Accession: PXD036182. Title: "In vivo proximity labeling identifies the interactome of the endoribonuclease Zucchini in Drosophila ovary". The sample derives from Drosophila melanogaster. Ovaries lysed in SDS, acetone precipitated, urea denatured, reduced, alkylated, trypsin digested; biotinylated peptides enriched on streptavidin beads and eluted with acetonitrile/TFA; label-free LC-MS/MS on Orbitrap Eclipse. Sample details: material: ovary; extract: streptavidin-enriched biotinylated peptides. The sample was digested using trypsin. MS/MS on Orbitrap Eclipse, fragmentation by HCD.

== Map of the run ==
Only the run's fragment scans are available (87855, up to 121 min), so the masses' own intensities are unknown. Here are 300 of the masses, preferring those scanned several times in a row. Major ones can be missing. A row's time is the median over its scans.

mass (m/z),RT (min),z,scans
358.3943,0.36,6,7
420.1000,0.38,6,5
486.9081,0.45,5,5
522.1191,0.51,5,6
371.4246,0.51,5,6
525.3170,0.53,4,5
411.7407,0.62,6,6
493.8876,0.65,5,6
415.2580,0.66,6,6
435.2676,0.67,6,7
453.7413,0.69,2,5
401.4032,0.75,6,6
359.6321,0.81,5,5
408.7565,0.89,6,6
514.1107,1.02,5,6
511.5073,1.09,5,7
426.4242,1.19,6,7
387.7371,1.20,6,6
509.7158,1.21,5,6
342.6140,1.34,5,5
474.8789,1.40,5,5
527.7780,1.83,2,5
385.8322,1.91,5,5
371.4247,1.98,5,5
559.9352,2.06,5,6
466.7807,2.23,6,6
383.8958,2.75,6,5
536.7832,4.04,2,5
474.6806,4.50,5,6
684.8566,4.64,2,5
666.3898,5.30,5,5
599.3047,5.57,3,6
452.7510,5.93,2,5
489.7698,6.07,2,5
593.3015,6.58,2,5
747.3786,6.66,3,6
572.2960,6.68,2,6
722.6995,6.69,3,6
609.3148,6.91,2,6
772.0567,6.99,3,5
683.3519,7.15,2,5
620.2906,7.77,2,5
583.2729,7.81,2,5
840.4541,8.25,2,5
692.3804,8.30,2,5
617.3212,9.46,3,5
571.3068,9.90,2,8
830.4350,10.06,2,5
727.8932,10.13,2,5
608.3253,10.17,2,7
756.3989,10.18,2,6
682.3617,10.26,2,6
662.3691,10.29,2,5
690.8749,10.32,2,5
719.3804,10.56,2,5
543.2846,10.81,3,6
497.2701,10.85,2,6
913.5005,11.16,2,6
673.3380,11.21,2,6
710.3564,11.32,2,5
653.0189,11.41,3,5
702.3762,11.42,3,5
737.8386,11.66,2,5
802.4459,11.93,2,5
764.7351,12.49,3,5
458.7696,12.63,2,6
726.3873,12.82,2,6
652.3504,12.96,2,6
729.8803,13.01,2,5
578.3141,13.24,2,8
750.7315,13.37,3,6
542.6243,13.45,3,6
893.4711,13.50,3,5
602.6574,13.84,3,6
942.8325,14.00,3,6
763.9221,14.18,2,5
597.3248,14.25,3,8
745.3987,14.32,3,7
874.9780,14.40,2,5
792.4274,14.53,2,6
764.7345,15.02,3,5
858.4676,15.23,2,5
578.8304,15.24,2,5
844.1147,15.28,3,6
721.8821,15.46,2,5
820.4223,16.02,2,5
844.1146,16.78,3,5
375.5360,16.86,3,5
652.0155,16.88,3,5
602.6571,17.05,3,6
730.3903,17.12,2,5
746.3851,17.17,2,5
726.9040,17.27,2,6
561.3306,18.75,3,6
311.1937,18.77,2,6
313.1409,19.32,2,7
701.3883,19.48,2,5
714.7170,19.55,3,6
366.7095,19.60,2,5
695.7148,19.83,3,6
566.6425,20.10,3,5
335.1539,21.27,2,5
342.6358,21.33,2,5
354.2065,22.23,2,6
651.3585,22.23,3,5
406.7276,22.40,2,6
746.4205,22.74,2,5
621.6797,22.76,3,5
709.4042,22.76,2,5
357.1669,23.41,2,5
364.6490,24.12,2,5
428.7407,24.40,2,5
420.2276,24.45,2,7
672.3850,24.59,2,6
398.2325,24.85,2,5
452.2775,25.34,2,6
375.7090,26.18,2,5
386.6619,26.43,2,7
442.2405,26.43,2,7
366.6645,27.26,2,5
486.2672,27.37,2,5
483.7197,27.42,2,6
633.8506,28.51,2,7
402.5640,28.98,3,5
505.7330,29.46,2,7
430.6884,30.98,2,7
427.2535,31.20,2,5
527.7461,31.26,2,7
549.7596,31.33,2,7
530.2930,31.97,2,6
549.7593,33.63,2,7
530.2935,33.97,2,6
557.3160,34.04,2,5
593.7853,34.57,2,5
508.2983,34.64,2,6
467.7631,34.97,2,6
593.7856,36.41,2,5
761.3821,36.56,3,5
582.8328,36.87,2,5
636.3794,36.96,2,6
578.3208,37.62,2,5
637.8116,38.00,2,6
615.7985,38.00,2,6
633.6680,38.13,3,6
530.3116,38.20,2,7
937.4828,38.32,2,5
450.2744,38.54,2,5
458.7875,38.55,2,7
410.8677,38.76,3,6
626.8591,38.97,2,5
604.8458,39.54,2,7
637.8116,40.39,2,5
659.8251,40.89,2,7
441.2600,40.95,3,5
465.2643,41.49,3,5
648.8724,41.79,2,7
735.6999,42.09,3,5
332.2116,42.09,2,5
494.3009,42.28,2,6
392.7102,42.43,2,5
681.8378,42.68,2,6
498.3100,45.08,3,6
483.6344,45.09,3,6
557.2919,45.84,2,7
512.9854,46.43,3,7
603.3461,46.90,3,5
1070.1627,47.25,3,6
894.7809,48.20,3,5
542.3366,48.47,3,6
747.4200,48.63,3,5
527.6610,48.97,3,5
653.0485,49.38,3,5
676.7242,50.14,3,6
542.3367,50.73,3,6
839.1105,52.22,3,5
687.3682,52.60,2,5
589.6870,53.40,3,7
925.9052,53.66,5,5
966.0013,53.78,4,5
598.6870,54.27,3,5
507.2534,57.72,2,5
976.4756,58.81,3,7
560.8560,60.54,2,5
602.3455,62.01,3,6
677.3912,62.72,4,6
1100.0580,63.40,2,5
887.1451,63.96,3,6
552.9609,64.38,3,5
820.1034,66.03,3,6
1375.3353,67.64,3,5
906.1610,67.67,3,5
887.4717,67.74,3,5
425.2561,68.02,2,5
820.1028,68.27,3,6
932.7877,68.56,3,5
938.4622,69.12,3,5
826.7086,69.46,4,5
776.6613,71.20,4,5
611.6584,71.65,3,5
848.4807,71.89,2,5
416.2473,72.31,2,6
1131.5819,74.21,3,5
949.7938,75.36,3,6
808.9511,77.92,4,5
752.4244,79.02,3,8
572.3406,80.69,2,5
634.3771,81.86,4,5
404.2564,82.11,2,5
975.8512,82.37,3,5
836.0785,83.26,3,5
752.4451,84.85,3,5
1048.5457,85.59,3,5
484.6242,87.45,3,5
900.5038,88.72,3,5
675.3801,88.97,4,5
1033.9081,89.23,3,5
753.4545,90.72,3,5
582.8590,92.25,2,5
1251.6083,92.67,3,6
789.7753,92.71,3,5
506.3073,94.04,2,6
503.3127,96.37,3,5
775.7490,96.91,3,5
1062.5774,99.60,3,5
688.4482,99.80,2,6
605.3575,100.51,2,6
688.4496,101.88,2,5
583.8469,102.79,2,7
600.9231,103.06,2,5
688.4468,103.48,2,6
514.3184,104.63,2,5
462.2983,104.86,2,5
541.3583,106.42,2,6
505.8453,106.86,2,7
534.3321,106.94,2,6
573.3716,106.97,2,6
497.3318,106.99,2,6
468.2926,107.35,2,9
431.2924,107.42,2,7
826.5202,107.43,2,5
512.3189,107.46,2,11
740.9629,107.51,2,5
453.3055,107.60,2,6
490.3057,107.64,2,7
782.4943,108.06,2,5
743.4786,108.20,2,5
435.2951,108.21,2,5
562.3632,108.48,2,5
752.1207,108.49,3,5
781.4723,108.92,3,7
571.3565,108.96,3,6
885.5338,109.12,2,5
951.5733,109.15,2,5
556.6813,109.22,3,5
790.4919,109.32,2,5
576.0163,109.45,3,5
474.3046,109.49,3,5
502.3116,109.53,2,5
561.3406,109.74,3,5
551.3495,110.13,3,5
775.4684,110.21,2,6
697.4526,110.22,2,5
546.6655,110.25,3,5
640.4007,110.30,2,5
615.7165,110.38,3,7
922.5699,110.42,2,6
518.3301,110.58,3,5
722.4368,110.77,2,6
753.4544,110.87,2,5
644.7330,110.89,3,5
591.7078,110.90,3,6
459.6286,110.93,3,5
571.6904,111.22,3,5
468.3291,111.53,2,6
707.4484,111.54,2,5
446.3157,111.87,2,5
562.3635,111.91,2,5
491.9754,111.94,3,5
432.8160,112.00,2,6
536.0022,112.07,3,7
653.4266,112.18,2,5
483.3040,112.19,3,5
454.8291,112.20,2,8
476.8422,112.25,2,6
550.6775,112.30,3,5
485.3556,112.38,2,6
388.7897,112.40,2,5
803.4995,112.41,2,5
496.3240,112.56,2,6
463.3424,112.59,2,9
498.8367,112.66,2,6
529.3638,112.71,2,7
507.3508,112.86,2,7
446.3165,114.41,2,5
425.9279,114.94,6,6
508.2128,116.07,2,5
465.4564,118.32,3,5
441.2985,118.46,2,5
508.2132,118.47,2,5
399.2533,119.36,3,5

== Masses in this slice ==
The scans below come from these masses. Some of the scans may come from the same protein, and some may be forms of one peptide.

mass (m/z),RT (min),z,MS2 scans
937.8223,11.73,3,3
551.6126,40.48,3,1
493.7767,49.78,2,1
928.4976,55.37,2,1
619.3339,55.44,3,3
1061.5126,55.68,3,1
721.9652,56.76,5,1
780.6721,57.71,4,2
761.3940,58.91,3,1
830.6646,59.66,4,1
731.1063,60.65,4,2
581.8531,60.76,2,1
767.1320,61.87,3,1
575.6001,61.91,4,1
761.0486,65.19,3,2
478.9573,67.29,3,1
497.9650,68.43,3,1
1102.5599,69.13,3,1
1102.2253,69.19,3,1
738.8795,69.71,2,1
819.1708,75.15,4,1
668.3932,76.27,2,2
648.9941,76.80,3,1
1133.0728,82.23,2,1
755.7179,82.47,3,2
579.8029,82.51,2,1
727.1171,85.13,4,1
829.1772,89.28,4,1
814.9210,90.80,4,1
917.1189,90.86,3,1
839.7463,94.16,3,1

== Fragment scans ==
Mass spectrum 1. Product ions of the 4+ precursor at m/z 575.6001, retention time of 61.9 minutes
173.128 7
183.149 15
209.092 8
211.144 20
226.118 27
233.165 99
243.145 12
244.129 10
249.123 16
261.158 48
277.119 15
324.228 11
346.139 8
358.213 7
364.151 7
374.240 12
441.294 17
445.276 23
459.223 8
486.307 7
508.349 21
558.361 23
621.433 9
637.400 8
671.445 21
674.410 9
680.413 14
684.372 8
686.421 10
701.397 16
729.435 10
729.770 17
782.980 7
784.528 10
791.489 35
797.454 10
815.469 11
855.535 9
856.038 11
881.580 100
Identified fragments: y3 +INK 374.240, y4 +A 445.276, y5 +L 558.361, y6 +I 671.445, y7 +L 784.528, y8 +P 881.580, y8^2 441.294, y12^2 686.421, y14^2 +PL 791.489, y15^2 +K 855.535, y17^3 +SI 637.400, y19^3 +FE 729.435, b2 +LF 261.158, b7 815.469, b18^3 680.413, y2-H2O 243.145, y2-NH3 244.129, y14-NH3^2 782.980, b4-H2O 459.223, b7-H2O 797.454, a2 233.165, int(PL-CO) 183.149, int(PL) 211.144, int(FT) 249.123, int(FE) 277.119, int(PLI) 324.228, int(FES-H2O) 346.139, int(PLF) 358.213, int(FES) 364.151, int(KPLF) 486.307, int(PLILA) 508.349, int(PLILAI) 621.433, int(PLFTNK) 701.397, y19^3 M+1 729.770, y15^2 M+1 856.038
Candidate sequences:
1. LFESIKPLFTNKPLILAINK, 0.99
From: Nucleolar GTP-binding protein 1 (Non1, Q9V411)

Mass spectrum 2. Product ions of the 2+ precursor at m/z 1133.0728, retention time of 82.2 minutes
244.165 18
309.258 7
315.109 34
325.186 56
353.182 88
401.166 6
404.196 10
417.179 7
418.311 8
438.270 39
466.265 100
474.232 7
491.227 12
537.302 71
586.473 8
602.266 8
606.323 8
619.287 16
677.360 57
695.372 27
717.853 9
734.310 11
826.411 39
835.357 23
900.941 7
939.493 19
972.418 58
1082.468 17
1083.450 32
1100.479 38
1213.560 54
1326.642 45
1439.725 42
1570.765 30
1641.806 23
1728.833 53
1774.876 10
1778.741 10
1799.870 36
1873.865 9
Identified fragments: y2 +PK 244.165, y3 +C[Carbamidomethyl] 404.196, y4 +S 491.227, y5 +Q 619.287, y6 +D 734.310, y7 +T 835.357, y8 +H 972.418, y9 +Q 1100.479, y10 +I 1213.560, y11 +L 1326.642, y12 +I 1439.725, y13 +M 1570.765, y14 +A 1641.806, y15 +S 1728.833, y16 +A 1799.870, b4 353.182, b5 +I 466.265, b6 +A 537.302, b8 +SA 695.372, b9 +M 826.411, b10 +I 939.493, y9-H2O 1082.468, y9-NH3 1083.450, b7-H2O 606.323, b8-H2O 677.360, a4 325.186, a5 438.270
Candidate sequences:
1. [Gln->pyro-Glu]-QGALIASAMILIQHTDQSC[Carbamidomethyl]PK, 0.99
From: 26S proteasome non-ATPase regulatory subunit 1 (Rpn2, Q9V3P6)

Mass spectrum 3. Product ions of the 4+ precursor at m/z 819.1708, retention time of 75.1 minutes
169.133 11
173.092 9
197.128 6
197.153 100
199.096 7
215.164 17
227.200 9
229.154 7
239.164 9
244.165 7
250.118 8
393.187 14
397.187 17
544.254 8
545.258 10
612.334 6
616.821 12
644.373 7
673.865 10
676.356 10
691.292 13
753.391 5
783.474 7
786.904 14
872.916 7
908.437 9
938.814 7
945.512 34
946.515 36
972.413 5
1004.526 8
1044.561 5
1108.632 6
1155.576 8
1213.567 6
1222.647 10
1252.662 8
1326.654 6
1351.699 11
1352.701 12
Identified fragments: y2 +PK 244.165, y8 972.413, y10 +IQ 1213.567, y11 +L 1326.654, y15^2 872.916, y16^2 +A 908.437, y25^3 938.814, y27^4 +PV 753.391
Candidate sequences:
1. FDPVNFVRQGALIASAM[Oxidation]ILIQHTDQSC[Carbamidomethyl]PK picked at isotope +1, 0.90
From: 26S proteasome non-ATPase regulatory subunit 1 (Rpn2, Q9V3P6)

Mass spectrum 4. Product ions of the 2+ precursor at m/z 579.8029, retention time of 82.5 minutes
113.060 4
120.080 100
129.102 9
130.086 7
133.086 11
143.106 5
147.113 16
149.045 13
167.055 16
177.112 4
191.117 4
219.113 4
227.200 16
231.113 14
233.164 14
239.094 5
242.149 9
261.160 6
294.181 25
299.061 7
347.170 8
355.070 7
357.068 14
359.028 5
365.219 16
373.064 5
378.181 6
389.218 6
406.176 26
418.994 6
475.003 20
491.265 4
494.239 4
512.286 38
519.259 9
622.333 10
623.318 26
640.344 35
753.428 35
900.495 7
Identified fragments: y1 +K 147.113, y2 +F 294.181, y3 +A 365.219, y4 +F 512.286, y5 +Q 640.344, y6 +L 753.428, y7 +F 900.495, b3 +[Gln->pyro-Glu]-QFF 406.176, b4 +L 519.259, y1-H2O 129.102, y1-NH3 130.086, y5-NH3 623.318, a2 231.113, a3 378.181, a4 491.265, int(FA-CO) 191.117, int(FA) 219.113, int(FL-CO) 233.164, int(LQ) 242.149, int(FL) 261.160, int(QFA) 347.170, int(FLQ) 389.218, int(QFAF) 494.239, imm F 120.080
Candidate sequences:
1. [Gln->pyro-Glu]-QFFLQFAFK, 0.99
From: Splicing factor 3A subunit 2 (Sf3a2, Q9VU15)

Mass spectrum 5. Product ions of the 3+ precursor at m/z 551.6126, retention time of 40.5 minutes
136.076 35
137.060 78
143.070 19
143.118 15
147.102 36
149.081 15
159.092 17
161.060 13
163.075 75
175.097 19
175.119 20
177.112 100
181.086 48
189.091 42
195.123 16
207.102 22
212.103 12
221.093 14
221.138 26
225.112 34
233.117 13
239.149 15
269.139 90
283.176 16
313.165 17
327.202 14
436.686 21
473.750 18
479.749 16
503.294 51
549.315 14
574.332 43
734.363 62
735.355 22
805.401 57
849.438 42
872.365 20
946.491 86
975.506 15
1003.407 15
Identified fragments: y1 +R 175.119, y5 503.294, y6 +A 574.332, y7 +C[Carbamidomethyl] 734.363, y8 +A 805.401, y10 +GI 975.506, b2 +YG 221.093, b8 735.355, imm Y 136.076
Candidate sequences:
1. YGAAMALGIAC[Carbamidomethyl]AGTGLR, 0.99
From: 26S proteasome non-ATPase regulatory subunit 1 (Rpn2, Q9V3P6)

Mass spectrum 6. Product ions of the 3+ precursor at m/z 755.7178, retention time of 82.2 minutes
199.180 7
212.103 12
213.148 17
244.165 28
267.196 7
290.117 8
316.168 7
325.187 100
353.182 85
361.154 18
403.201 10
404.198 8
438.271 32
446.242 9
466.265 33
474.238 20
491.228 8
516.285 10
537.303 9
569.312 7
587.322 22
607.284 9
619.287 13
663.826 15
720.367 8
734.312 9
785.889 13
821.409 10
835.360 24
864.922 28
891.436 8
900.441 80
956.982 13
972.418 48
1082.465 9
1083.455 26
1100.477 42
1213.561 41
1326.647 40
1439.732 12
The same neutral mass as scan 2, at another charge and at about the same time. The peaks in common include scan 2's y5, y6, y7, y8, y9, y10, y11 and y12.
Identified fragments: y2 +PK 244.165, y3 +C[Carbamidomethyl] 404.198, y4 +S 491.228, y5 +Q 619.287, y6 +D 734.312, y7 +T 835.360, y8 +H 972.418, y9 +Q 1100.477, y10 +I 1213.561, y10^2 607.284, y11 +L 1326.647, y11^2 663.826, y12 +I 1439.732, y12^2 720.367, y13^2 +M 785.889, y14^2 +A 821.409, y15^2 +S 864.922, y16^2 +A 900.441, y17^2 +I 956.982, b4 353.182, b5 +I 466.265, b6 +A 537.303, y9-H2O 1082.465, y9-NH3 1083.455, y16-H2O^2 891.436, a3 212.103, a4 325.187, a5 438.271, int(SAM) 290.117, int(AMI) 316.168, int(ASAM) 361.154, int(SAMI) 403.201
Candidate sequences:
1. [Gln->pyro-Glu]-QGALIASAMILIQHTDQSC[Carbamidomethyl]PK, 0.99
From: 26S proteasome non-ATPase regulatory subunit 1 (Rpn2, Q9V3P6)

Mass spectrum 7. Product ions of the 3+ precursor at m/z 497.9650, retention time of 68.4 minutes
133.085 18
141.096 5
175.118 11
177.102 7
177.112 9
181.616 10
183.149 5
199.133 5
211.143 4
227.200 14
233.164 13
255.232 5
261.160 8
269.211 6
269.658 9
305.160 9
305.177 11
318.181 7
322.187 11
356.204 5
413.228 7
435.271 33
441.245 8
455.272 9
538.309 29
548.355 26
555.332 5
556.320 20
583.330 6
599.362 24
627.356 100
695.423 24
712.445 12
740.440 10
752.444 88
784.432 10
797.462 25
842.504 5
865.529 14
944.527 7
Identified fragments: y1 +R 175.118, y2 +F 322.187, y3 +L 435.271, y4 +I 548.355, y5 +F 695.423, y6 +G 752.444, y7 +I 865.529, b3 +[Carbamidomethyl]-RAA 356.204, b4 +V 455.272, b5 +T 556.320, b6 +A 627.356, b7 +I 740.440, b8 +G 797.462, b9 +F 944.527, y2-NH3 305.160, b5-H2O 538.309, b5-H2O^2 269.658, b6-H2O^2 305.177, a6 599.362, a7 712.445, int(FI-CO) 233.164, int(FI) 261.160, int(IGF) 318.181
Candidate sequences:
1. [Carbamidomethyl]-RAAVTAIGFILFR, 0.65
From: 26S proteasome non-ATPase regulatory subunit 1 (Rpn2, Q9V3P6), if the peptide is right

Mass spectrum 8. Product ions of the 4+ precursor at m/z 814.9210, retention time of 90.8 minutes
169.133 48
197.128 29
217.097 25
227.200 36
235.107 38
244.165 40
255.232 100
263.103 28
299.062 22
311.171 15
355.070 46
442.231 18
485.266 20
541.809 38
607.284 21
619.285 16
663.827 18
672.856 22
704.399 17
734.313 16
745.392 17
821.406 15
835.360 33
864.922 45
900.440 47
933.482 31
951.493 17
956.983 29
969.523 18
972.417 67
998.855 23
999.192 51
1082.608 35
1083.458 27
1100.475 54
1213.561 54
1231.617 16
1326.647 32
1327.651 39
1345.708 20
Relative to scan 6, this peptide measures about 991.52 Da heavier. Recurring here: scan 6's y10, y10^2, y11, y11^2, y14^2, y15^2, y16^2 and y17^2.
Identified fragments: y2 +PK 244.165, y5 +QSC[Carbamidomethyl] 619.285, y6 +D 734.313, y7 +T 835.360, y8 +H 972.417, y9 +Q 1100.475, y10 +I 1213.561, y10^2 607.284, y11 +L 1326.647, y11^2 663.827, y14^2 +AMI 821.406, y15^2 +S 864.922, y16^2 +A 900.440, y17^2 +I 956.983, y25^3 933.482, y27^3 +PV 998.855, b2 +FD 263.103, b11 1231.617, b12^2 +L 672.856, y9-NH3 1083.458, a2 235.107, int(PV-CO) 169.133, int(PV) 197.128, int(PVN) 311.171, y27^3 M+1 999.192, y11 M+1 1327.651
Candidate sequences:
1. FDPVNFVRQGALIASAMILIQHTDQSC[Carbamidomethyl]PK, 0.99
From: 26S proteasome non-ATPase regulatory subunit 1 (Rpn2, Q9V3P6)

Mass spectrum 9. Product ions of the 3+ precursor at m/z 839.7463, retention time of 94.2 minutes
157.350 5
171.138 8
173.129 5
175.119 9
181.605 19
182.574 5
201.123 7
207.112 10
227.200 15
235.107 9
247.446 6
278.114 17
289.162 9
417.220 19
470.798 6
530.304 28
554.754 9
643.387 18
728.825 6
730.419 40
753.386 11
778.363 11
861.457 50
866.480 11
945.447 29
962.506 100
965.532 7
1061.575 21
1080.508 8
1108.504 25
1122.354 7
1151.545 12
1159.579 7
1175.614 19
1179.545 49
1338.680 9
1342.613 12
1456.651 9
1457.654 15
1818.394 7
Identified fragments: y1 +R 175.119, y2 +N 289.162, y3 +Q 417.220, y4 +I 530.304, y5 +L 643.387, y6 +S 730.419, y7 +M 861.457, y8 +T 962.506, y9 +V 1061.575, y10 +N 1175.614, y11 +Y 1338.680, b9 945.447, b10 +Y 1108.504, b10^2 554.754, b11 +A 1179.545, b12 +Y 1342.613, b13 +N 1456.651, b13^2 728.825, b14^2 +V 778.363, a10 1080.508, a11 1151.545, int(VT-CO) 173.129, int(VT) 201.123, int(AY-CO) 207.112, int(AY) 235.107, int(YN) 278.114, b13 M+1 1457.654
Candidate sequences:
1. SDDVRGMLAYAYNVTMSLIQNR, 0.99
From: 26S proteasome non-ATPase regulatory subunit 1 (Rpn2, Q9V3P6)

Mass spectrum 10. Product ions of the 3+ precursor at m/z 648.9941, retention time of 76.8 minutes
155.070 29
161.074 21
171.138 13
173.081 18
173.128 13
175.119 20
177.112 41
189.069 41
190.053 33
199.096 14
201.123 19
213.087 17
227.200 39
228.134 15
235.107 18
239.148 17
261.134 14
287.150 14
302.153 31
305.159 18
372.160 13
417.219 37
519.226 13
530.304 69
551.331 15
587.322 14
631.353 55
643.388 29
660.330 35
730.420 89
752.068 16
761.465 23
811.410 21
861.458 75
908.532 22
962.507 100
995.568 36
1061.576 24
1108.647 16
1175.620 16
Relative to scan 9, the neutral mass is about 572.26 Da lighter. The peaks in common include that scan's y3, y4, y5, y6, y7, y8, y9 and y10.
Identified fragments: y1 +R 175.119, y3 +QN 417.219, y4 +I 530.304, y5 +L 643.388, y6 +S 730.420, y7 +M 861.458, y8 +T 962.507, y9 +V 1061.576, y10 +N 1175.620, b2 +GM 189.069, b3 +L 302.153, a2 161.074, int(VT-CO) 173.128, int(VT) 201.123, int(AY) 235.107
Candidate sequences:
1. GMLAYAYNVTMSLIQNR, 0.99
From: 26S proteasome non-ATPase regulatory subunit 1 (Rpn2, Q9V3P6)

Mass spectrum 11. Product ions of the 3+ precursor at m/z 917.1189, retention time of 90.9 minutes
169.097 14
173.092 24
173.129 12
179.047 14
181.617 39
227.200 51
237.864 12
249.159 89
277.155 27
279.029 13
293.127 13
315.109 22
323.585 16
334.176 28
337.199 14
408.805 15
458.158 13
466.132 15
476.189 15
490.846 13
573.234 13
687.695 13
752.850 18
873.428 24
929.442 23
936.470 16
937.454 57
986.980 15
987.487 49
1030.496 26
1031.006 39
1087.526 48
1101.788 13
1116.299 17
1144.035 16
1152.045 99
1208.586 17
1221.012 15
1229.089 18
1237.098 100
Identified fragments: y12^2 752.850, y14^2 +QL 873.428, y15^2 +Q 937.454, y16^2 +V 986.980, y17^2 +S 1030.496, y18^2 +N 1087.526, y19^2 +E 1152.045, y20^2 +L 1208.586, y21^2 +G 1237.098, b2 +YI 277.155, b3 +G 334.176, a2 249.159, y17^2 M+1 1031.006
Candidate sequences:
1. YIGLENSVQQLSSFMMEFSRLNR, 0.90
From: Glycogen [starch] synthase (Glys, Q9VFC8)

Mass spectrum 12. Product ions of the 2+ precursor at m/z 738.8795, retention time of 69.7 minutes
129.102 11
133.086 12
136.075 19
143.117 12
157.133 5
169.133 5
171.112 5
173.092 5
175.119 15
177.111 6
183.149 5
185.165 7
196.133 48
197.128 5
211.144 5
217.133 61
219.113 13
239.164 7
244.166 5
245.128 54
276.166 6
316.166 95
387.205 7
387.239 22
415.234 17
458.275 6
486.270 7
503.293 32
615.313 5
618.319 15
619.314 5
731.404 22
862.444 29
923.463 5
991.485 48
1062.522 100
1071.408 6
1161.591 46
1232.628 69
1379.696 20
Identified fragments: y1 +R 175.119, y2 +T 276.166, y4 +NL 503.293, y5 +D 618.319, y6 +L 731.404, y7 +M 862.444, y8 +E 991.485, y9 +A 1062.522, y10 +V 1161.591, y11 +A 1232.628, y12 +F 1379.696, b2 +PF 245.128, b3 +A 316.166, b4 +V 415.234, b5 +A 486.270, b6 +E 615.313, a2 217.133, a4 387.239, a5 458.275, int(AV-CO) 143.117, int(AV) 171.112, int(FA) 219.113
Candidate sequences:
1. PFAVAEMLDNLTR, 0.99
From: 26S proteasome non-ATPase regulatory subunit 1 (Rpn2, Q9V3P6)

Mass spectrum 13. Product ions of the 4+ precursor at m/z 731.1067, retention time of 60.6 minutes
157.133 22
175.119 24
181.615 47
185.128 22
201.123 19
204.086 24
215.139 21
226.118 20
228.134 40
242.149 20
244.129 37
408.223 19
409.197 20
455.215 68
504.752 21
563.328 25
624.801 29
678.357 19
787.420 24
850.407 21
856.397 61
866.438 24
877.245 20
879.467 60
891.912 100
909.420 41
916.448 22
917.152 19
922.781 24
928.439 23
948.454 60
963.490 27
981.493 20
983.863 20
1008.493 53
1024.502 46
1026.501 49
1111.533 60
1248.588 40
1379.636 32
Identified fragments: y1 +R 175.119, y4 +QFL 563.328, y5 +D 678.357, y7 +TS 866.438, y9 +GT 1024.502, y10 +S 1111.533, y11 +H 1248.588, y11^2 624.801, y12 +M 1379.636, y15^2 +NAF 856.397, y16^2 +A 891.912, y17^2 +I 948.454, b2 +[Carbamidomethyl]-VS 244.129, b9 1026.501, b2-H2O 226.118, b8-H2O 909.420, b8-H2O^2 455.215, b9-H2O 1008.493, b9-H2O^2 504.752, int(IA-CO) 157.133, int(IA) 185.128, int(SI) 201.123
Candidate sequences:
1. [Carbamidomethyl]-VSIC[Carbamidomethyl]HTATVIANAFMHSGTTSDQFLR, 0.30
From: 26S proteasome non-ATPase regulatory subunit 1 (Rpn2, Q9V3P6), if the peptide is right

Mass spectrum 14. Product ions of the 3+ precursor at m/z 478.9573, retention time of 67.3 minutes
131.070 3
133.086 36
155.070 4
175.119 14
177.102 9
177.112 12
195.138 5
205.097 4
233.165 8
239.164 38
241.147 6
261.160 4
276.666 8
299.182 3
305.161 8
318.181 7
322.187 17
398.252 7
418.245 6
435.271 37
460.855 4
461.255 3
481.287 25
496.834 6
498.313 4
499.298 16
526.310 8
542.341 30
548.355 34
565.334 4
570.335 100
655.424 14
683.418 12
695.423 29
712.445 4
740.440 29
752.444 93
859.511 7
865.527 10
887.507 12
Identified fragments: y1 +R 175.119, y2 +F 322.187, y3 +L 435.271, y4 +I 548.355, y5 +F 695.423, y6 +G 752.444, y7 +I 865.527, b3 +RAA 299.182, b4 +V 398.252, b5 +T 499.298, b6 +A 570.335, b7 +I 683.418, b8 +G 740.440, b9 +F 887.507, y2-NH3 305.161, y3-NH3 418.245, b5-H2O 481.287, b5-H2O^2 241.147, b6-H2O^2 276.666, a6 542.341, a7 655.424, a8 712.445, a9 859.511, int(GF-CO) 177.102, int(GF) 205.097, int(FI-CO) 233.165, int(FI) 261.160, int(IGF) 318.181
Candidate sequences:
1. RAAVTAIGFILFR, 0.99
From: 26S proteasome non-ATPase regulatory subunit 1 (Rpn2, Q9V3P6)

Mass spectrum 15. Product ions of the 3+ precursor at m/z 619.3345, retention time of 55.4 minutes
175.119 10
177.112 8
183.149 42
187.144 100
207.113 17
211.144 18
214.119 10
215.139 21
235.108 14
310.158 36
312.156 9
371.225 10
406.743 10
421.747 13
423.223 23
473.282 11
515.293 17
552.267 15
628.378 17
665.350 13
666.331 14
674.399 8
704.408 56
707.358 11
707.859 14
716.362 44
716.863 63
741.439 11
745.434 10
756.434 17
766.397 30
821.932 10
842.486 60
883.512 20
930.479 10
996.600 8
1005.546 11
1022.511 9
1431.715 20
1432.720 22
Identified fragments: y3 +FEK 423.223, y4 +E 552.267, y5 +I 665.350, y6 +T 766.397, y10 1431.715, y10^2 716.362, b2 +TL 215.139, y10-H2O^2 707.358, a2 187.144, int(PDV) 312.156, int(PDVK[Biotin]) 666.331, y10-H2O^2 M+1 707.859, y10^2 M+1 716.863, y10 M+1 1432.720
Candidate sequences:
1. TLPLPDVK[Biotin]TIEFEK, 0.35
From: Eukaryotic initiation factor 4B (eIF4B, Q7PLL3), if the peptide is right

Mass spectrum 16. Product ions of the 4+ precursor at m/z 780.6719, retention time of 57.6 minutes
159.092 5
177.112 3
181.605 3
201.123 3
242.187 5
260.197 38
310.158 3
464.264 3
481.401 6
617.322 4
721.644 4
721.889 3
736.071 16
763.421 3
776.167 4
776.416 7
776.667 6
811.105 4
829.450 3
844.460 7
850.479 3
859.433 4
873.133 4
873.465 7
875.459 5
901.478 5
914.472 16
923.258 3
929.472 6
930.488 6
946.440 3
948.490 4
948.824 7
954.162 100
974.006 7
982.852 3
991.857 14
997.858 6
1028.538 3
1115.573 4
Identified fragments: y2 +LK 260.197, y7 875.459, y18^3 736.071, b8 914.472, b10^2 +YR 617.322, b14^2 844.460, b15^2 +N 901.478, b21^3 811.105, b22^3 +W 873.133, b24^3 +QD 954.162, b25^3 +L 991.857, y2-H2O 242.187, b12-NH3^2 721.889, p-H2O^4 776.167, p-NH3^4 776.416, int(LS) 201.123, imm W 159.092, p-NH3^4 M+1 776.667, b22^3 M+1 873.465
Candidate sequences:
1. YGPPLRTEYRLIVENLSSRVSWQDLK, 0.90
From: Serine-arginine protein 55 (B52, P26686)

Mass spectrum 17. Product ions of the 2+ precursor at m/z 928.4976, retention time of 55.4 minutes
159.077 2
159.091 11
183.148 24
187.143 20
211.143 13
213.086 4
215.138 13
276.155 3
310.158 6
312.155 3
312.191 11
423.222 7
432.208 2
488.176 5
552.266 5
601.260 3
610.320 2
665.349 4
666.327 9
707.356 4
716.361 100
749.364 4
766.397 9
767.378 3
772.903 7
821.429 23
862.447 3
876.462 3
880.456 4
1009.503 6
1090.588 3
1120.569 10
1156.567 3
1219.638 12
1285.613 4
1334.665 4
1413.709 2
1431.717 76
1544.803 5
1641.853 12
Identified fragments: y2 +EK 276.155, y3 +F 423.222, y4 +E 552.266, y5 +I 665.349, y6 +T 766.397, y7 +K[Biotin] 1120.569, y8 +V 1219.638, y8^2 610.320, y9 +D 1334.665, y10 +P 1431.717, y10^2 716.361, y11 +L 1544.803, y11^2 772.903, y12 +P 1641.853, y12^2 821.429, b2 +TL 215.138, b3 +P 312.191, b8 1090.588, y6-NH3 749.364, y10-H2O 1413.709, y10-H2O^2 707.356, a2 187.143, int(LP-CO) 183.148, int(LP) 211.143, int(PD) 213.086, int(PDV) 312.155, int(PDVK[Biotin]) 666.327, int(PDVK[Biotin]T) 767.378, int(PLPDVK[Biotin]) 876.462, int(PDVK[Biotin]TI) 880.456
Candidate sequences:
1. TLPLPDVK[Biotin]TIEFEK, 0.90
From: Eukaryotic initiation factor 4B (eIF4B, Q7PLL3)

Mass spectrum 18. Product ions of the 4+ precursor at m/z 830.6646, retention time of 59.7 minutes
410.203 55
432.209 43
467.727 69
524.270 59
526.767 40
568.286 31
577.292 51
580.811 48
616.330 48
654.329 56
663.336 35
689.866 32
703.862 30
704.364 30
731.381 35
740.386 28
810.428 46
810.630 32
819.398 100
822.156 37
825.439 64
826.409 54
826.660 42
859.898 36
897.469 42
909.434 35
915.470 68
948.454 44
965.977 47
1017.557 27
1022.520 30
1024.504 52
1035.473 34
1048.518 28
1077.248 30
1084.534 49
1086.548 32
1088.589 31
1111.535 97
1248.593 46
Identified fragments: y9 1024.504, y10 +S 1111.535, y11 +H 1248.593, y17^2 948.454, y19^2 +TV 1048.518, b8 915.470, b9^2 +H 526.767, b10^2 +T 577.292, b12^2 +AT 663.336, b17^2 897.469, b10-H2O^2 568.286, b12-H2O^2 654.329, b13-H2O^2 703.862, p-NH3^4 826.409, b13-H2O^2 M+1 704.364, p-NH3^4 M+1 826.660
Candidate sequences:
1. EAVRVSIC[Carbamidomethyl]HTATVIANAFMHSGTTSDQFLR, 0.90
From: 26S proteasome non-ATPase regulatory subunit 1 (Rpn2, Q9V3P6)

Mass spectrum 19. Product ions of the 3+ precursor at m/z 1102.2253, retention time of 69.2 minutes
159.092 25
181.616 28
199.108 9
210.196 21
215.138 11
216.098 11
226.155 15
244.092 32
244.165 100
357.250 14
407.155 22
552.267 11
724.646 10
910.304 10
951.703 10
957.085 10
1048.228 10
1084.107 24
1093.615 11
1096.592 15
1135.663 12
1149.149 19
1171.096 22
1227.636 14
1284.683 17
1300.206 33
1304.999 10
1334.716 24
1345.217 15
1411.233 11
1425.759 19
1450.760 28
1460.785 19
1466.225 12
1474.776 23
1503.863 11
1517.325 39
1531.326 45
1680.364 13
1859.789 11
Identified fragments: y2 +PK 244.165, y19^2 1171.096, y20^2 +I 1227.636, y22^2 +TI 1334.716, b2 +NE 244.092, b3 +Y 407.155, y2-H2O 226.155, y12-H2O 1425.759, a2 216.098
Candidate sequences:
1. NEYTETIIAKC[Carbamidomethyl]IDFYIAQRVEFIENPK, 0.60
From: 26S proteasome non-ATPase regulatory subunit 1 (Rpn2, Q9V3P6), if the peptide is right

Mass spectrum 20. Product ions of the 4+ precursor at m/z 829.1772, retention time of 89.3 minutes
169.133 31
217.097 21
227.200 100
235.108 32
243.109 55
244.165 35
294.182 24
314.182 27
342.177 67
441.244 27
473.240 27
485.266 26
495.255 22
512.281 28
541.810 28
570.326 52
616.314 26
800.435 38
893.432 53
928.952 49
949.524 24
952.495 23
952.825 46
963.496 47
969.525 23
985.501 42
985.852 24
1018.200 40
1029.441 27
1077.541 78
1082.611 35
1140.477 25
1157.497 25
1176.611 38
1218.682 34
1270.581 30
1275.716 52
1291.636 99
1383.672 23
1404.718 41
Identified fragments: y2 +PK 244.165, y8 1029.441, y9 +Q 1157.497, y10 +I 1270.581, y11 +L 1383.672, y15^2 893.432, y16^2 +A 928.952, y17^2 +I 985.501, y25^3 952.495, b11^2 616.314, y9-NH3 1140.477, a2 235.108, y25^3 M+1 952.825
Candidate sequences:
1. FDPVNFVRQGALIASAMILIQH[Carbamidomethyl]TDQSC[Carbamidomethyl]PK, 0.35
From: 26S proteasome non-ATPase regulatory subunit 1 (Rpn2, Q9V3P6), if the peptide is right

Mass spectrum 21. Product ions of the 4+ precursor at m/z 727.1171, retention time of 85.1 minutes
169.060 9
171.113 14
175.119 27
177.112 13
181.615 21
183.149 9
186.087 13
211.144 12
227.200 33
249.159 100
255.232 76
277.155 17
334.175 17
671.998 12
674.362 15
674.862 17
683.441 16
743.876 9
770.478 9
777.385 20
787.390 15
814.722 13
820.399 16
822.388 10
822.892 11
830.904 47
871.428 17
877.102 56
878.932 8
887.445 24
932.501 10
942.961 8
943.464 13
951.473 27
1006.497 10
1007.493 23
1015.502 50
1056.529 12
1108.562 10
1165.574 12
Relative to scan 11, the neutral mass is about 156.10 Da heavier. Recurring here: that scan's b2 and b3. Shifted by that mass, divided by the ion's charge: scan 11's y12^2 to 830.904 (y13^2 here), y14^2 to 951.473 (y15^2 here), y15^2 to 1015.502 (y16^2 here), y17^2 to 1108.562 (y18^2 here), y18^2 to 1165.574 (y19^2 here).
Identified fragments: y1 +R 175.119, y11^2 743.876, y12^2 +S 787.390, y13^2 +S 830.904, y14^2 +L 887.445, y15^2 +Q 951.473, y16^2 +Q 1015.502, y18^2 +SV 1108.562, y19^2 +N 1165.574, y20^3 +E 820.399, y22^3 +GL 877.102, b2 +YI 277.155, b3 +G 334.175, y13-NH3^2 822.388, y14-NH3^2 878.932, y15-NH3^2 942.961, y16-H2O^2 1006.497, y17-NH3^2 1056.529, a2 249.159, int(IG) 171.113, y13-NH3^2 M+1 822.892, y15-NH3^2 M+1 943.464
Candidate sequences:
1. YIGLENSVQQLSSFMMEFSRLNRR, 0.99
From: Glycogen [starch] synthase (Glys, Q9VFC8)

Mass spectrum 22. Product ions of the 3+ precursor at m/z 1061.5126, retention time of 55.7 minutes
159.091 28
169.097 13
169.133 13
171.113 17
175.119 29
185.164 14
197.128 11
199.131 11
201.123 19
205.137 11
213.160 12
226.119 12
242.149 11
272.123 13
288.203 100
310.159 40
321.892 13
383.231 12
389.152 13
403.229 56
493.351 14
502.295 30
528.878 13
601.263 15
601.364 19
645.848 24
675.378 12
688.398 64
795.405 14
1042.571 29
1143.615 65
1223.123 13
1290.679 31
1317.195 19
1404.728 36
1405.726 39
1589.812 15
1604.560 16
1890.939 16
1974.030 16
Identified fragments: y1 +R 175.119, y2 +L 288.203, y3 +D 403.229, y4 +V 502.295, y5 +V 601.364, y6 +S 688.398, y7 +K[Biotin] 1042.571, y8 +T 1143.615, y9 +F 1290.679, y9^2 645.848, y10 +N 1404.728, y12 +NA 1589.812, y12^2 795.405, b2 +LV 213.160, b4-H2O 383.231, a2 185.164, int(GL) 171.113, int(GVD) 272.123, y10 M+1 1405.726
Candidate sequences:
1. LVSTMEGLGVDMSGSENANFTK[Biotin]SVVDLR, 0.40
From: Nucleolar GTP-binding protein 1 (Non1, Q9V411), if the peptide is right

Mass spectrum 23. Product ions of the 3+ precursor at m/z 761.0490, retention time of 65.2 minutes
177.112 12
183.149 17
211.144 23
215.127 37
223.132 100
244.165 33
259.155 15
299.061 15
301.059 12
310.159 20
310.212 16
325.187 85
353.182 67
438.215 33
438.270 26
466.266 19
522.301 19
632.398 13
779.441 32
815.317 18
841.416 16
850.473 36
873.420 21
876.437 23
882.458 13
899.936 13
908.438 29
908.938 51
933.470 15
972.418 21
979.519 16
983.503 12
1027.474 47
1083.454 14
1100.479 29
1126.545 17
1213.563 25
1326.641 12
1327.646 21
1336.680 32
Against scan 6, this peptide measures about 15.99 Da heavier. Recurring here: scan 6's b4, b5, y2, y8, y9, y10 and y11. Shifted by that mass, divided by the ion's charge: scan 6's y16^2 to 908.438.
Identified fragments: y2 +PK 244.165, y8 972.418, y9 +Q 1100.479, y10 +I 1213.563, y11 +L 1326.641, y16^2 908.438, b4 353.182, b5 +I 466.266, y9-NH3 1083.454, y16-CH4SO^2 876.437, a4 325.187, a5 438.270, y16^2 M+1 908.938
Candidate sequences:
1. [Gln->pyro-Glu]-QGALIASAM[Oxidation]ILIQHTDQSC[Carbamidomethyl]PK, 0.90
From: 26S proteasome non-ATPase regulatory subunit 1 (Rpn2, Q9V3P6)

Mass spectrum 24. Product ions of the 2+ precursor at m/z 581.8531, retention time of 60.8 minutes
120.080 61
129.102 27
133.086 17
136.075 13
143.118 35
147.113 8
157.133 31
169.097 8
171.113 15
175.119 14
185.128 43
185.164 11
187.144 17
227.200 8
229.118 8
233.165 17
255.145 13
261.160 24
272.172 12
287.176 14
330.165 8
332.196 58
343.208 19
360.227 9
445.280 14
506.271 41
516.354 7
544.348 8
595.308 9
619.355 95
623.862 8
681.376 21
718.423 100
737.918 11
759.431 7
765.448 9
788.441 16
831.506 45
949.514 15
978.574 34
Identified fragments: y1 +R 175.119, y2 +P 272.172, y3 +A 343.208, y4 +Y 506.271, y5 +I 619.355, y6 +V 718.423, y7 +L 831.506, y8 +F 978.574, b2 +AL 185.128, b3 +F 332.196, b4 +L 445.280, b5 +V 544.348, y2-NH3 255.145, a2 157.133, a5 516.354, int(AP) 169.097, int(LF-CO) 233.165, int(LF) 261.160, int(FLV) 360.227, imm F 120.080, imm Y 136.075
Candidate sequences:
1. ALFLVIYAPR, 0.99
From: Rab3 GTPase-activating protein non-catalytic subunit (Rab3-GAP, Q9VKB9)

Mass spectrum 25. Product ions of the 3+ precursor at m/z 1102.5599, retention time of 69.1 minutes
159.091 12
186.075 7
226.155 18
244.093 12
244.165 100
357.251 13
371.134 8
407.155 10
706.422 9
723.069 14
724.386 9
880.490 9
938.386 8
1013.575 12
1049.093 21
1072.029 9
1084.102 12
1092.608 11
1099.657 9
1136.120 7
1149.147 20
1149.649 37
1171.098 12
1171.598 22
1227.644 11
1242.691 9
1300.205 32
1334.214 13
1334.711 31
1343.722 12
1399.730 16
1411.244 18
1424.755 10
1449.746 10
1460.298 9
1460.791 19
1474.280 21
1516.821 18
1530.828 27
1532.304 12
Identified fragments: y2 +PK 244.165, y19^2 1171.098, y20^2 +I 1227.644, y22^2 +TI 1334.711, y24^2 +TE 1449.746, b2 +NE 244.093, b3 +Y 407.155, y2-H2O 226.155, y19^2 M+1 1171.598
Candidate sequences:
1. NEYTETIIAKC[Carbamidomethyl]IDFYIAQRVEFIENPK picked at isotope +1, 0.60
From: 26S proteasome non-ATPase regulatory subunit 1 (Rpn2, Q9V3P6), if the peptide is right

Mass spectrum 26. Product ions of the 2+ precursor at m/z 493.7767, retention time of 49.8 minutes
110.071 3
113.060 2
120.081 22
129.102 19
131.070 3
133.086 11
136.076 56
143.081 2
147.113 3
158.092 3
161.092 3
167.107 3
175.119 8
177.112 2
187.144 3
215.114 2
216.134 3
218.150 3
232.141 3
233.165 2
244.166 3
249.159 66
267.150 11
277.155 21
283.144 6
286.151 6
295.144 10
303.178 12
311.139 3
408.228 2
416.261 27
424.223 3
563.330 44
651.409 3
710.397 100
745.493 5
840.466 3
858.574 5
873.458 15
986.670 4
Identified fragments: y1 +R 175.119, y2 +G 232.141, y3 +A 303.178, y4 +I 416.261, y5 +F 563.330, y6 +F 710.397, y7 +Y 873.458, b2 +LY 277.155, b3 +F 424.223, y1-NH3 158.092, y2-NH3 215.114, y3-NH3 286.151, a2 249.159, int(FF-CO) 267.150, int(YF-CO) 283.144, int(FF) 295.144, int(YF) 311.139, int(FFI) 408.228, imm F 120.081, imm Y 136.076
Candidate sequences:
1. LYFFIAGR, 0.99
From: Glycogen [starch] synthase (Glys, Q9VFC8)

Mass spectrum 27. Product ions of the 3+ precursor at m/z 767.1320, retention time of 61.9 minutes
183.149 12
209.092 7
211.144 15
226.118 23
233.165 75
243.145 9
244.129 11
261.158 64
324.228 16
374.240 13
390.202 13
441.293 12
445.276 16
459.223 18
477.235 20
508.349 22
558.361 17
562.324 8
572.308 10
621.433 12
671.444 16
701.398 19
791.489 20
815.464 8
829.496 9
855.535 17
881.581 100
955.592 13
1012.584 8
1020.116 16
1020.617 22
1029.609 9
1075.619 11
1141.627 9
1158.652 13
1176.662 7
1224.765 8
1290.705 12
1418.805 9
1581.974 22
The same neutral mass as scan 1, in a different charge state and at about the same time. Recurring here: that scan's y3, y4, y5, y6, y8, y8^2, y14^2 and y15^2.
Identified fragments: y3 +INK 374.240, y4 +A 445.276, y5 +L 558.361, y6 +I 671.444, y8 +PL 881.581, y8^2 441.293, y11 +TNK 1224.765, y14 +PLF 1581.974, y14^2 791.489, y15^2 +K 855.535, y17^2 +SI 955.592, b2 +LF 261.158, b3 +E 390.202, b4 +S 477.235, b7 +IKP 815.464, b9 +LF 1075.619, b10 +T 1176.662, b11 +N 1290.705, b12 +K 1418.805, b18^2 1020.116, y2-H2O 243.145, y2-NH3 244.129, b4-H2O 459.223, b5-H2O 572.308, b10-H2O 1158.652, a2 233.165, int(PL-CO) 183.149, int(PL) 211.144, int(PLI) 324.228, int(PLILA) 508.349, int(PLILAI) 621.433, int(PLFTNK) 701.398, b18^2 M+1 1020.617
Candidate sequences:
1. LFESIKPLFTNKPLILAINK, 0.99
From: Nucleolar GTP-binding protein 1 (Non1, Q9V411)

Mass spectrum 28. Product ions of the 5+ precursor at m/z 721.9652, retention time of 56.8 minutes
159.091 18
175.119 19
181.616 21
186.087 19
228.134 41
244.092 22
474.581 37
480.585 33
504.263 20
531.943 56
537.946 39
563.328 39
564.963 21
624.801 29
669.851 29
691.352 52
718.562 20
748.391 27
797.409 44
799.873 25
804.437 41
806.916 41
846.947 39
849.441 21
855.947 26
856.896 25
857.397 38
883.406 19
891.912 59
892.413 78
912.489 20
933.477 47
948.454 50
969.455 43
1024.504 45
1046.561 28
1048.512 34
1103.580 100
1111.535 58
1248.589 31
Compared with scan 18, the neutral mass is about 286.16 Da heavier. Recurring here: scan 18's y9, y10, y11, y17^2 and y19^2. Moved by the same mass, divided by the ion's charge: scan 18's b9^2 to 669.851 (b12^2 here).
Identified fragments: y1 +R 175.119, y4 +QFL 563.328, y9 1024.504, y10 +S 1111.535, y11 +H 1248.589, y11^2 624.801, y16^2 891.912, y17^2 +I 948.454, y19^2 +TV 1048.512, b12^2 669.851, b13^3 +T 480.585, b14^3 +A 504.263, b15^3 +T 537.946, b16^2 +V 855.947, b17^2 +I 912.489, y16-NH3^2 883.406, b15-H2O^2 797.409, b16-H2O^2 846.947, p-NH3^5 718.562, int(AN) 186.087, int(DQ) 244.092, y16^2 M+1 892.413
Candidate sequences:
1. GTKEAVRVSIC[Carbamidomethyl]HTATVIANAFMHSGTTSDQFLR, 0.90
From: 26S proteasome non-ATPase regulatory subunit 1 (Rpn2, Q9V3P6)

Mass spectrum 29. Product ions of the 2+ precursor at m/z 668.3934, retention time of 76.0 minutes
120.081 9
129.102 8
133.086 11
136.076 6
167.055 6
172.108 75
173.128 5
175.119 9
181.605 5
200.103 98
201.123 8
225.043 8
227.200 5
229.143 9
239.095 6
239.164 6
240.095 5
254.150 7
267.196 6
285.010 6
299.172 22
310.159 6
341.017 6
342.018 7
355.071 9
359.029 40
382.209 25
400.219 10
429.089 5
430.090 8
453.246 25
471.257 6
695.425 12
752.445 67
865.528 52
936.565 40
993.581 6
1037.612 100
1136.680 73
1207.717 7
Against scan 14, the neutral mass is about 99.08 Da lighter. Recurring here: that scan's y1, y5, y6 and y7. Moved by the same mass: scan 14's b3 to 200.103 (b2 here), b4 to 299.172 (b3 here), b5 to 400.219 (b4 here), b6 to 471.257 (b5 here).
Identified fragments: y1 +R 175.119, y5 695.425, y6 +G 752.445, y7 +I 865.528, y8 +A 936.565, y9 +T 1037.612, y10 +V 1136.680, y11 +A 1207.717, b2 +[Carbamidomethyl]-AA 200.103, b3 +V 299.172, b4 +T 400.219, b5 +A 471.257, b4-H2O 382.209, b5-H2O 453.246, a2 172.108, int(VT-CO) 173.128, int(VT) 201.123, imm F 120.081
Candidate sequences:
1. [Carbamidomethyl]-AAVTAIGFILFR, 0.85
From: 26S proteasome non-ATPase regulatory subunit 1 (Rpn2, Q9V3P6)

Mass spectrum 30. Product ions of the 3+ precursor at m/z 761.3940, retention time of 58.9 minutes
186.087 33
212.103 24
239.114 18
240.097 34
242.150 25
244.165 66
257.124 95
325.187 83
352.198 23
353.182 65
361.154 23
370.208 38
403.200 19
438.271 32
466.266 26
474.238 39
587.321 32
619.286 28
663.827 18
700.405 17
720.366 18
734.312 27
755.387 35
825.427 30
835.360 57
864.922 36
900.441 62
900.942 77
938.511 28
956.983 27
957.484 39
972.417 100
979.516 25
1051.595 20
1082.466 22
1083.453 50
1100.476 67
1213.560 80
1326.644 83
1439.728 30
Relative to scan 6, this peptide measures about 17.03 Da heavier. Recurring here: scan 6's y10, y11, y11^2, y12, y12^2, y15^2, y16^2 and y17^2. Shifted by that mass: that scan's b4 to 370.208.
Identified fragments: y2 +PK 244.165, y5 +QSC[Carbamidomethyl] 619.286, y6 +D 734.312, y7 +T 835.360, y8 +H 972.417, y9 +Q 1100.476, y10 +I 1213.560, y11 +L 1326.644, y11^2 663.827, y12 +I 1439.728, y12^2 720.366, y15^2 +SAM 864.922, y16^2 +A 900.441, y17^2 +I 956.983, b2 +QG 186.087, b3 +A 257.124, b4 +L 370.208, y9-H2O 1082.466, y9-NH3 1083.453, b3-H2O 239.114, b3-NH3 240.097, b4-H2O 352.198, b4-NH3 353.182, b5-NH3 466.266, b9-H2O 825.427, b10-H2O 938.511, b11-H2O 1051.595, p-H2O^3 755.387, int(IQ) 242.150, int(ASAM) 361.154, int(SAMI) 403.200, y16^2 M+1 900.942, y17^2 M+1 957.484
Candidate sequences:
1. QGALIASAMILIQHTDQSC[Carbamidomethyl]PK, 0.99
From: 26S proteasome non-ATPase regulatory subunit 1 (Rpn2, Q9V3P6)

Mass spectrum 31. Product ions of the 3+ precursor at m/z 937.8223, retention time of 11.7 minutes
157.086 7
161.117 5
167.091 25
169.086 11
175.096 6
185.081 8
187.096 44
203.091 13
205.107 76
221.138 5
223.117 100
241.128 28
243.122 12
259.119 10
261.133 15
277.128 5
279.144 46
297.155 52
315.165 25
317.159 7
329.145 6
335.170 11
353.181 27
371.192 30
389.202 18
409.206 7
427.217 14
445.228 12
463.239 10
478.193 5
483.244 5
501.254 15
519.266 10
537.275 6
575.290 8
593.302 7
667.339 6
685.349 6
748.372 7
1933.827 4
Identified fragments: no ion series assigned
Candidate sequences: no reliable match

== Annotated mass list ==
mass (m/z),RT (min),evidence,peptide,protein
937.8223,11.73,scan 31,unassigned,-
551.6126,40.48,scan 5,YGAAMALGIAC[Carbamidomethyl]AGTGLR,Rpn2
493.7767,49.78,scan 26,LYFFIAGR,Glys
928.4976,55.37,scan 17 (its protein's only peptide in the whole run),TLPLPDVK[Biotin]TIEFEK,eIF4B (rests on one peptide)
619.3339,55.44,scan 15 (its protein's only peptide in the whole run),TLPLPDVK[Biotin]TIEFEK (only a guess),"eIF4B, if the peptide is right (rests on one peptide)"
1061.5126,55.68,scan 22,LVSTMEGLGVDMSGSENANFTK[Biotin]SVVDLR (only a guess),"Non1, if the peptide is right"
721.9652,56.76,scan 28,GTKEAVRVSIC[Carbamidomethyl]HTATVIANAFMHSGTTSDQFLR,Rpn2
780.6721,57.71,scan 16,YGPPLRTEYRLIVENLSSRVSWQDLK,B52
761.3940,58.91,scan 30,QGALIASAMILIQHTDQSC[Carbamidomethyl]PK,Rpn2
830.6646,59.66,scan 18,EAVRVSIC[Carbamidomethyl]HTATVIANAFMHSGTTSDQFLR,Rpn2
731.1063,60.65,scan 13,[Carbamidomethyl]-VSIC[Carbamidomethyl]HTATVIANAFMHSGTTSDQFLR (only a guess),"Rpn2, if the peptide is right"
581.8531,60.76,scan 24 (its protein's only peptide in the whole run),ALFLVIYAPR,Rab3-GAP (rests on one peptide)
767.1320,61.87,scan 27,LFESIKPLFTNKPLILAINK,Non1
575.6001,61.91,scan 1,LFESIKPLFTNKPLILAINK,Non1
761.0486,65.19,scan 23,[Gln->pyro-Glu]-QGALIASAM[Oxidation]ILIQHTDQSC[Carbamidomethyl]PK,Rpn2
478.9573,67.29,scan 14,RAAVTAIGFILFR,Rpn2
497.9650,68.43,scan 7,[Carbamidomethyl]-RAAVTAIGFILFR (uncertain),"Rpn2, if the peptide is right"
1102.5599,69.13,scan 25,NEYTETIIAKC[Carbamidomethyl]IDFYIAQRVEFIENPK picked at isotope +1 (uncertain),"Rpn2, if the peptide is right"
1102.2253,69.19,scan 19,NEYTETIIAKC[Carbamidomethyl]IDFYIAQRVEFIENPK (uncertain),"Rpn2, if the peptide is right"
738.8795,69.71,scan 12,PFAVAEMLDNLTR,Rpn2
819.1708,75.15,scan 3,FDPVNFVRQGALIASAM[Oxidation]ILIQHTDQSC[Carbamidomethyl]PK picked at isotope +1,Rpn2
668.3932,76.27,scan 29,[Carbamidomethyl]-AAVTAIGFILFR,Rpn2
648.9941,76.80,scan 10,GMLAYAYNVTMSLIQNR,Rpn2
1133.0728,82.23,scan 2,[Gln->pyro-Glu]-QGALIASAMILIQHTDQSC[Carbamidomethyl]PK,Rpn2
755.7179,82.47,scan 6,[Gln->pyro-Glu]-QGALIASAMILIQHTDQSC[Carbamidomethyl]PK,Rpn2
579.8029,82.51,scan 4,[Gln->pyro-Glu]-QFFLQFAFK,Sf3a2
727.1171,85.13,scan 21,YIGLENSVQQLSSFMMEFSRLNRR,Glys
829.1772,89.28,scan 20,FDPVNFVRQGALIASAMILIQH[Carbamidomethyl]TDQSC[Carbamidomethyl]PK (only a guess),"Rpn2, if the peptide is right"
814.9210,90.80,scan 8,FDPVNFVRQGALIASAMILIQHTDQSC[Carbamidomethyl]PK,Rpn2
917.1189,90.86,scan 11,YIGLENSVQQLSSFMMEFSRLNR,Glys
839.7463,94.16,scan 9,SDDVRGMLAYAYNVTMSLIQNR,Rpn2

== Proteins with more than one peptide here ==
- Scans 2, 3, 5, 6, 8, 9, 10, 12, 14, 18, 23, 28, 29 and 30: 10 peptides of 26S proteasome non-ATPase regulatory subunit 1 (Rpn2, Q9V3P6). These scans cover residues 170-191, 226-238, 370-402, 631-643, 665-681 and 693-721 of its 1020 residues. Scans 7, 13, 19, 20 and 25 may belong here too.
- Scans 11, 21 and 26: 3 peptides of Glycogen [starch] synthase (Glys, Q9VFC8). These scans cover residues 355-362 and 588-611 of its 709 residues.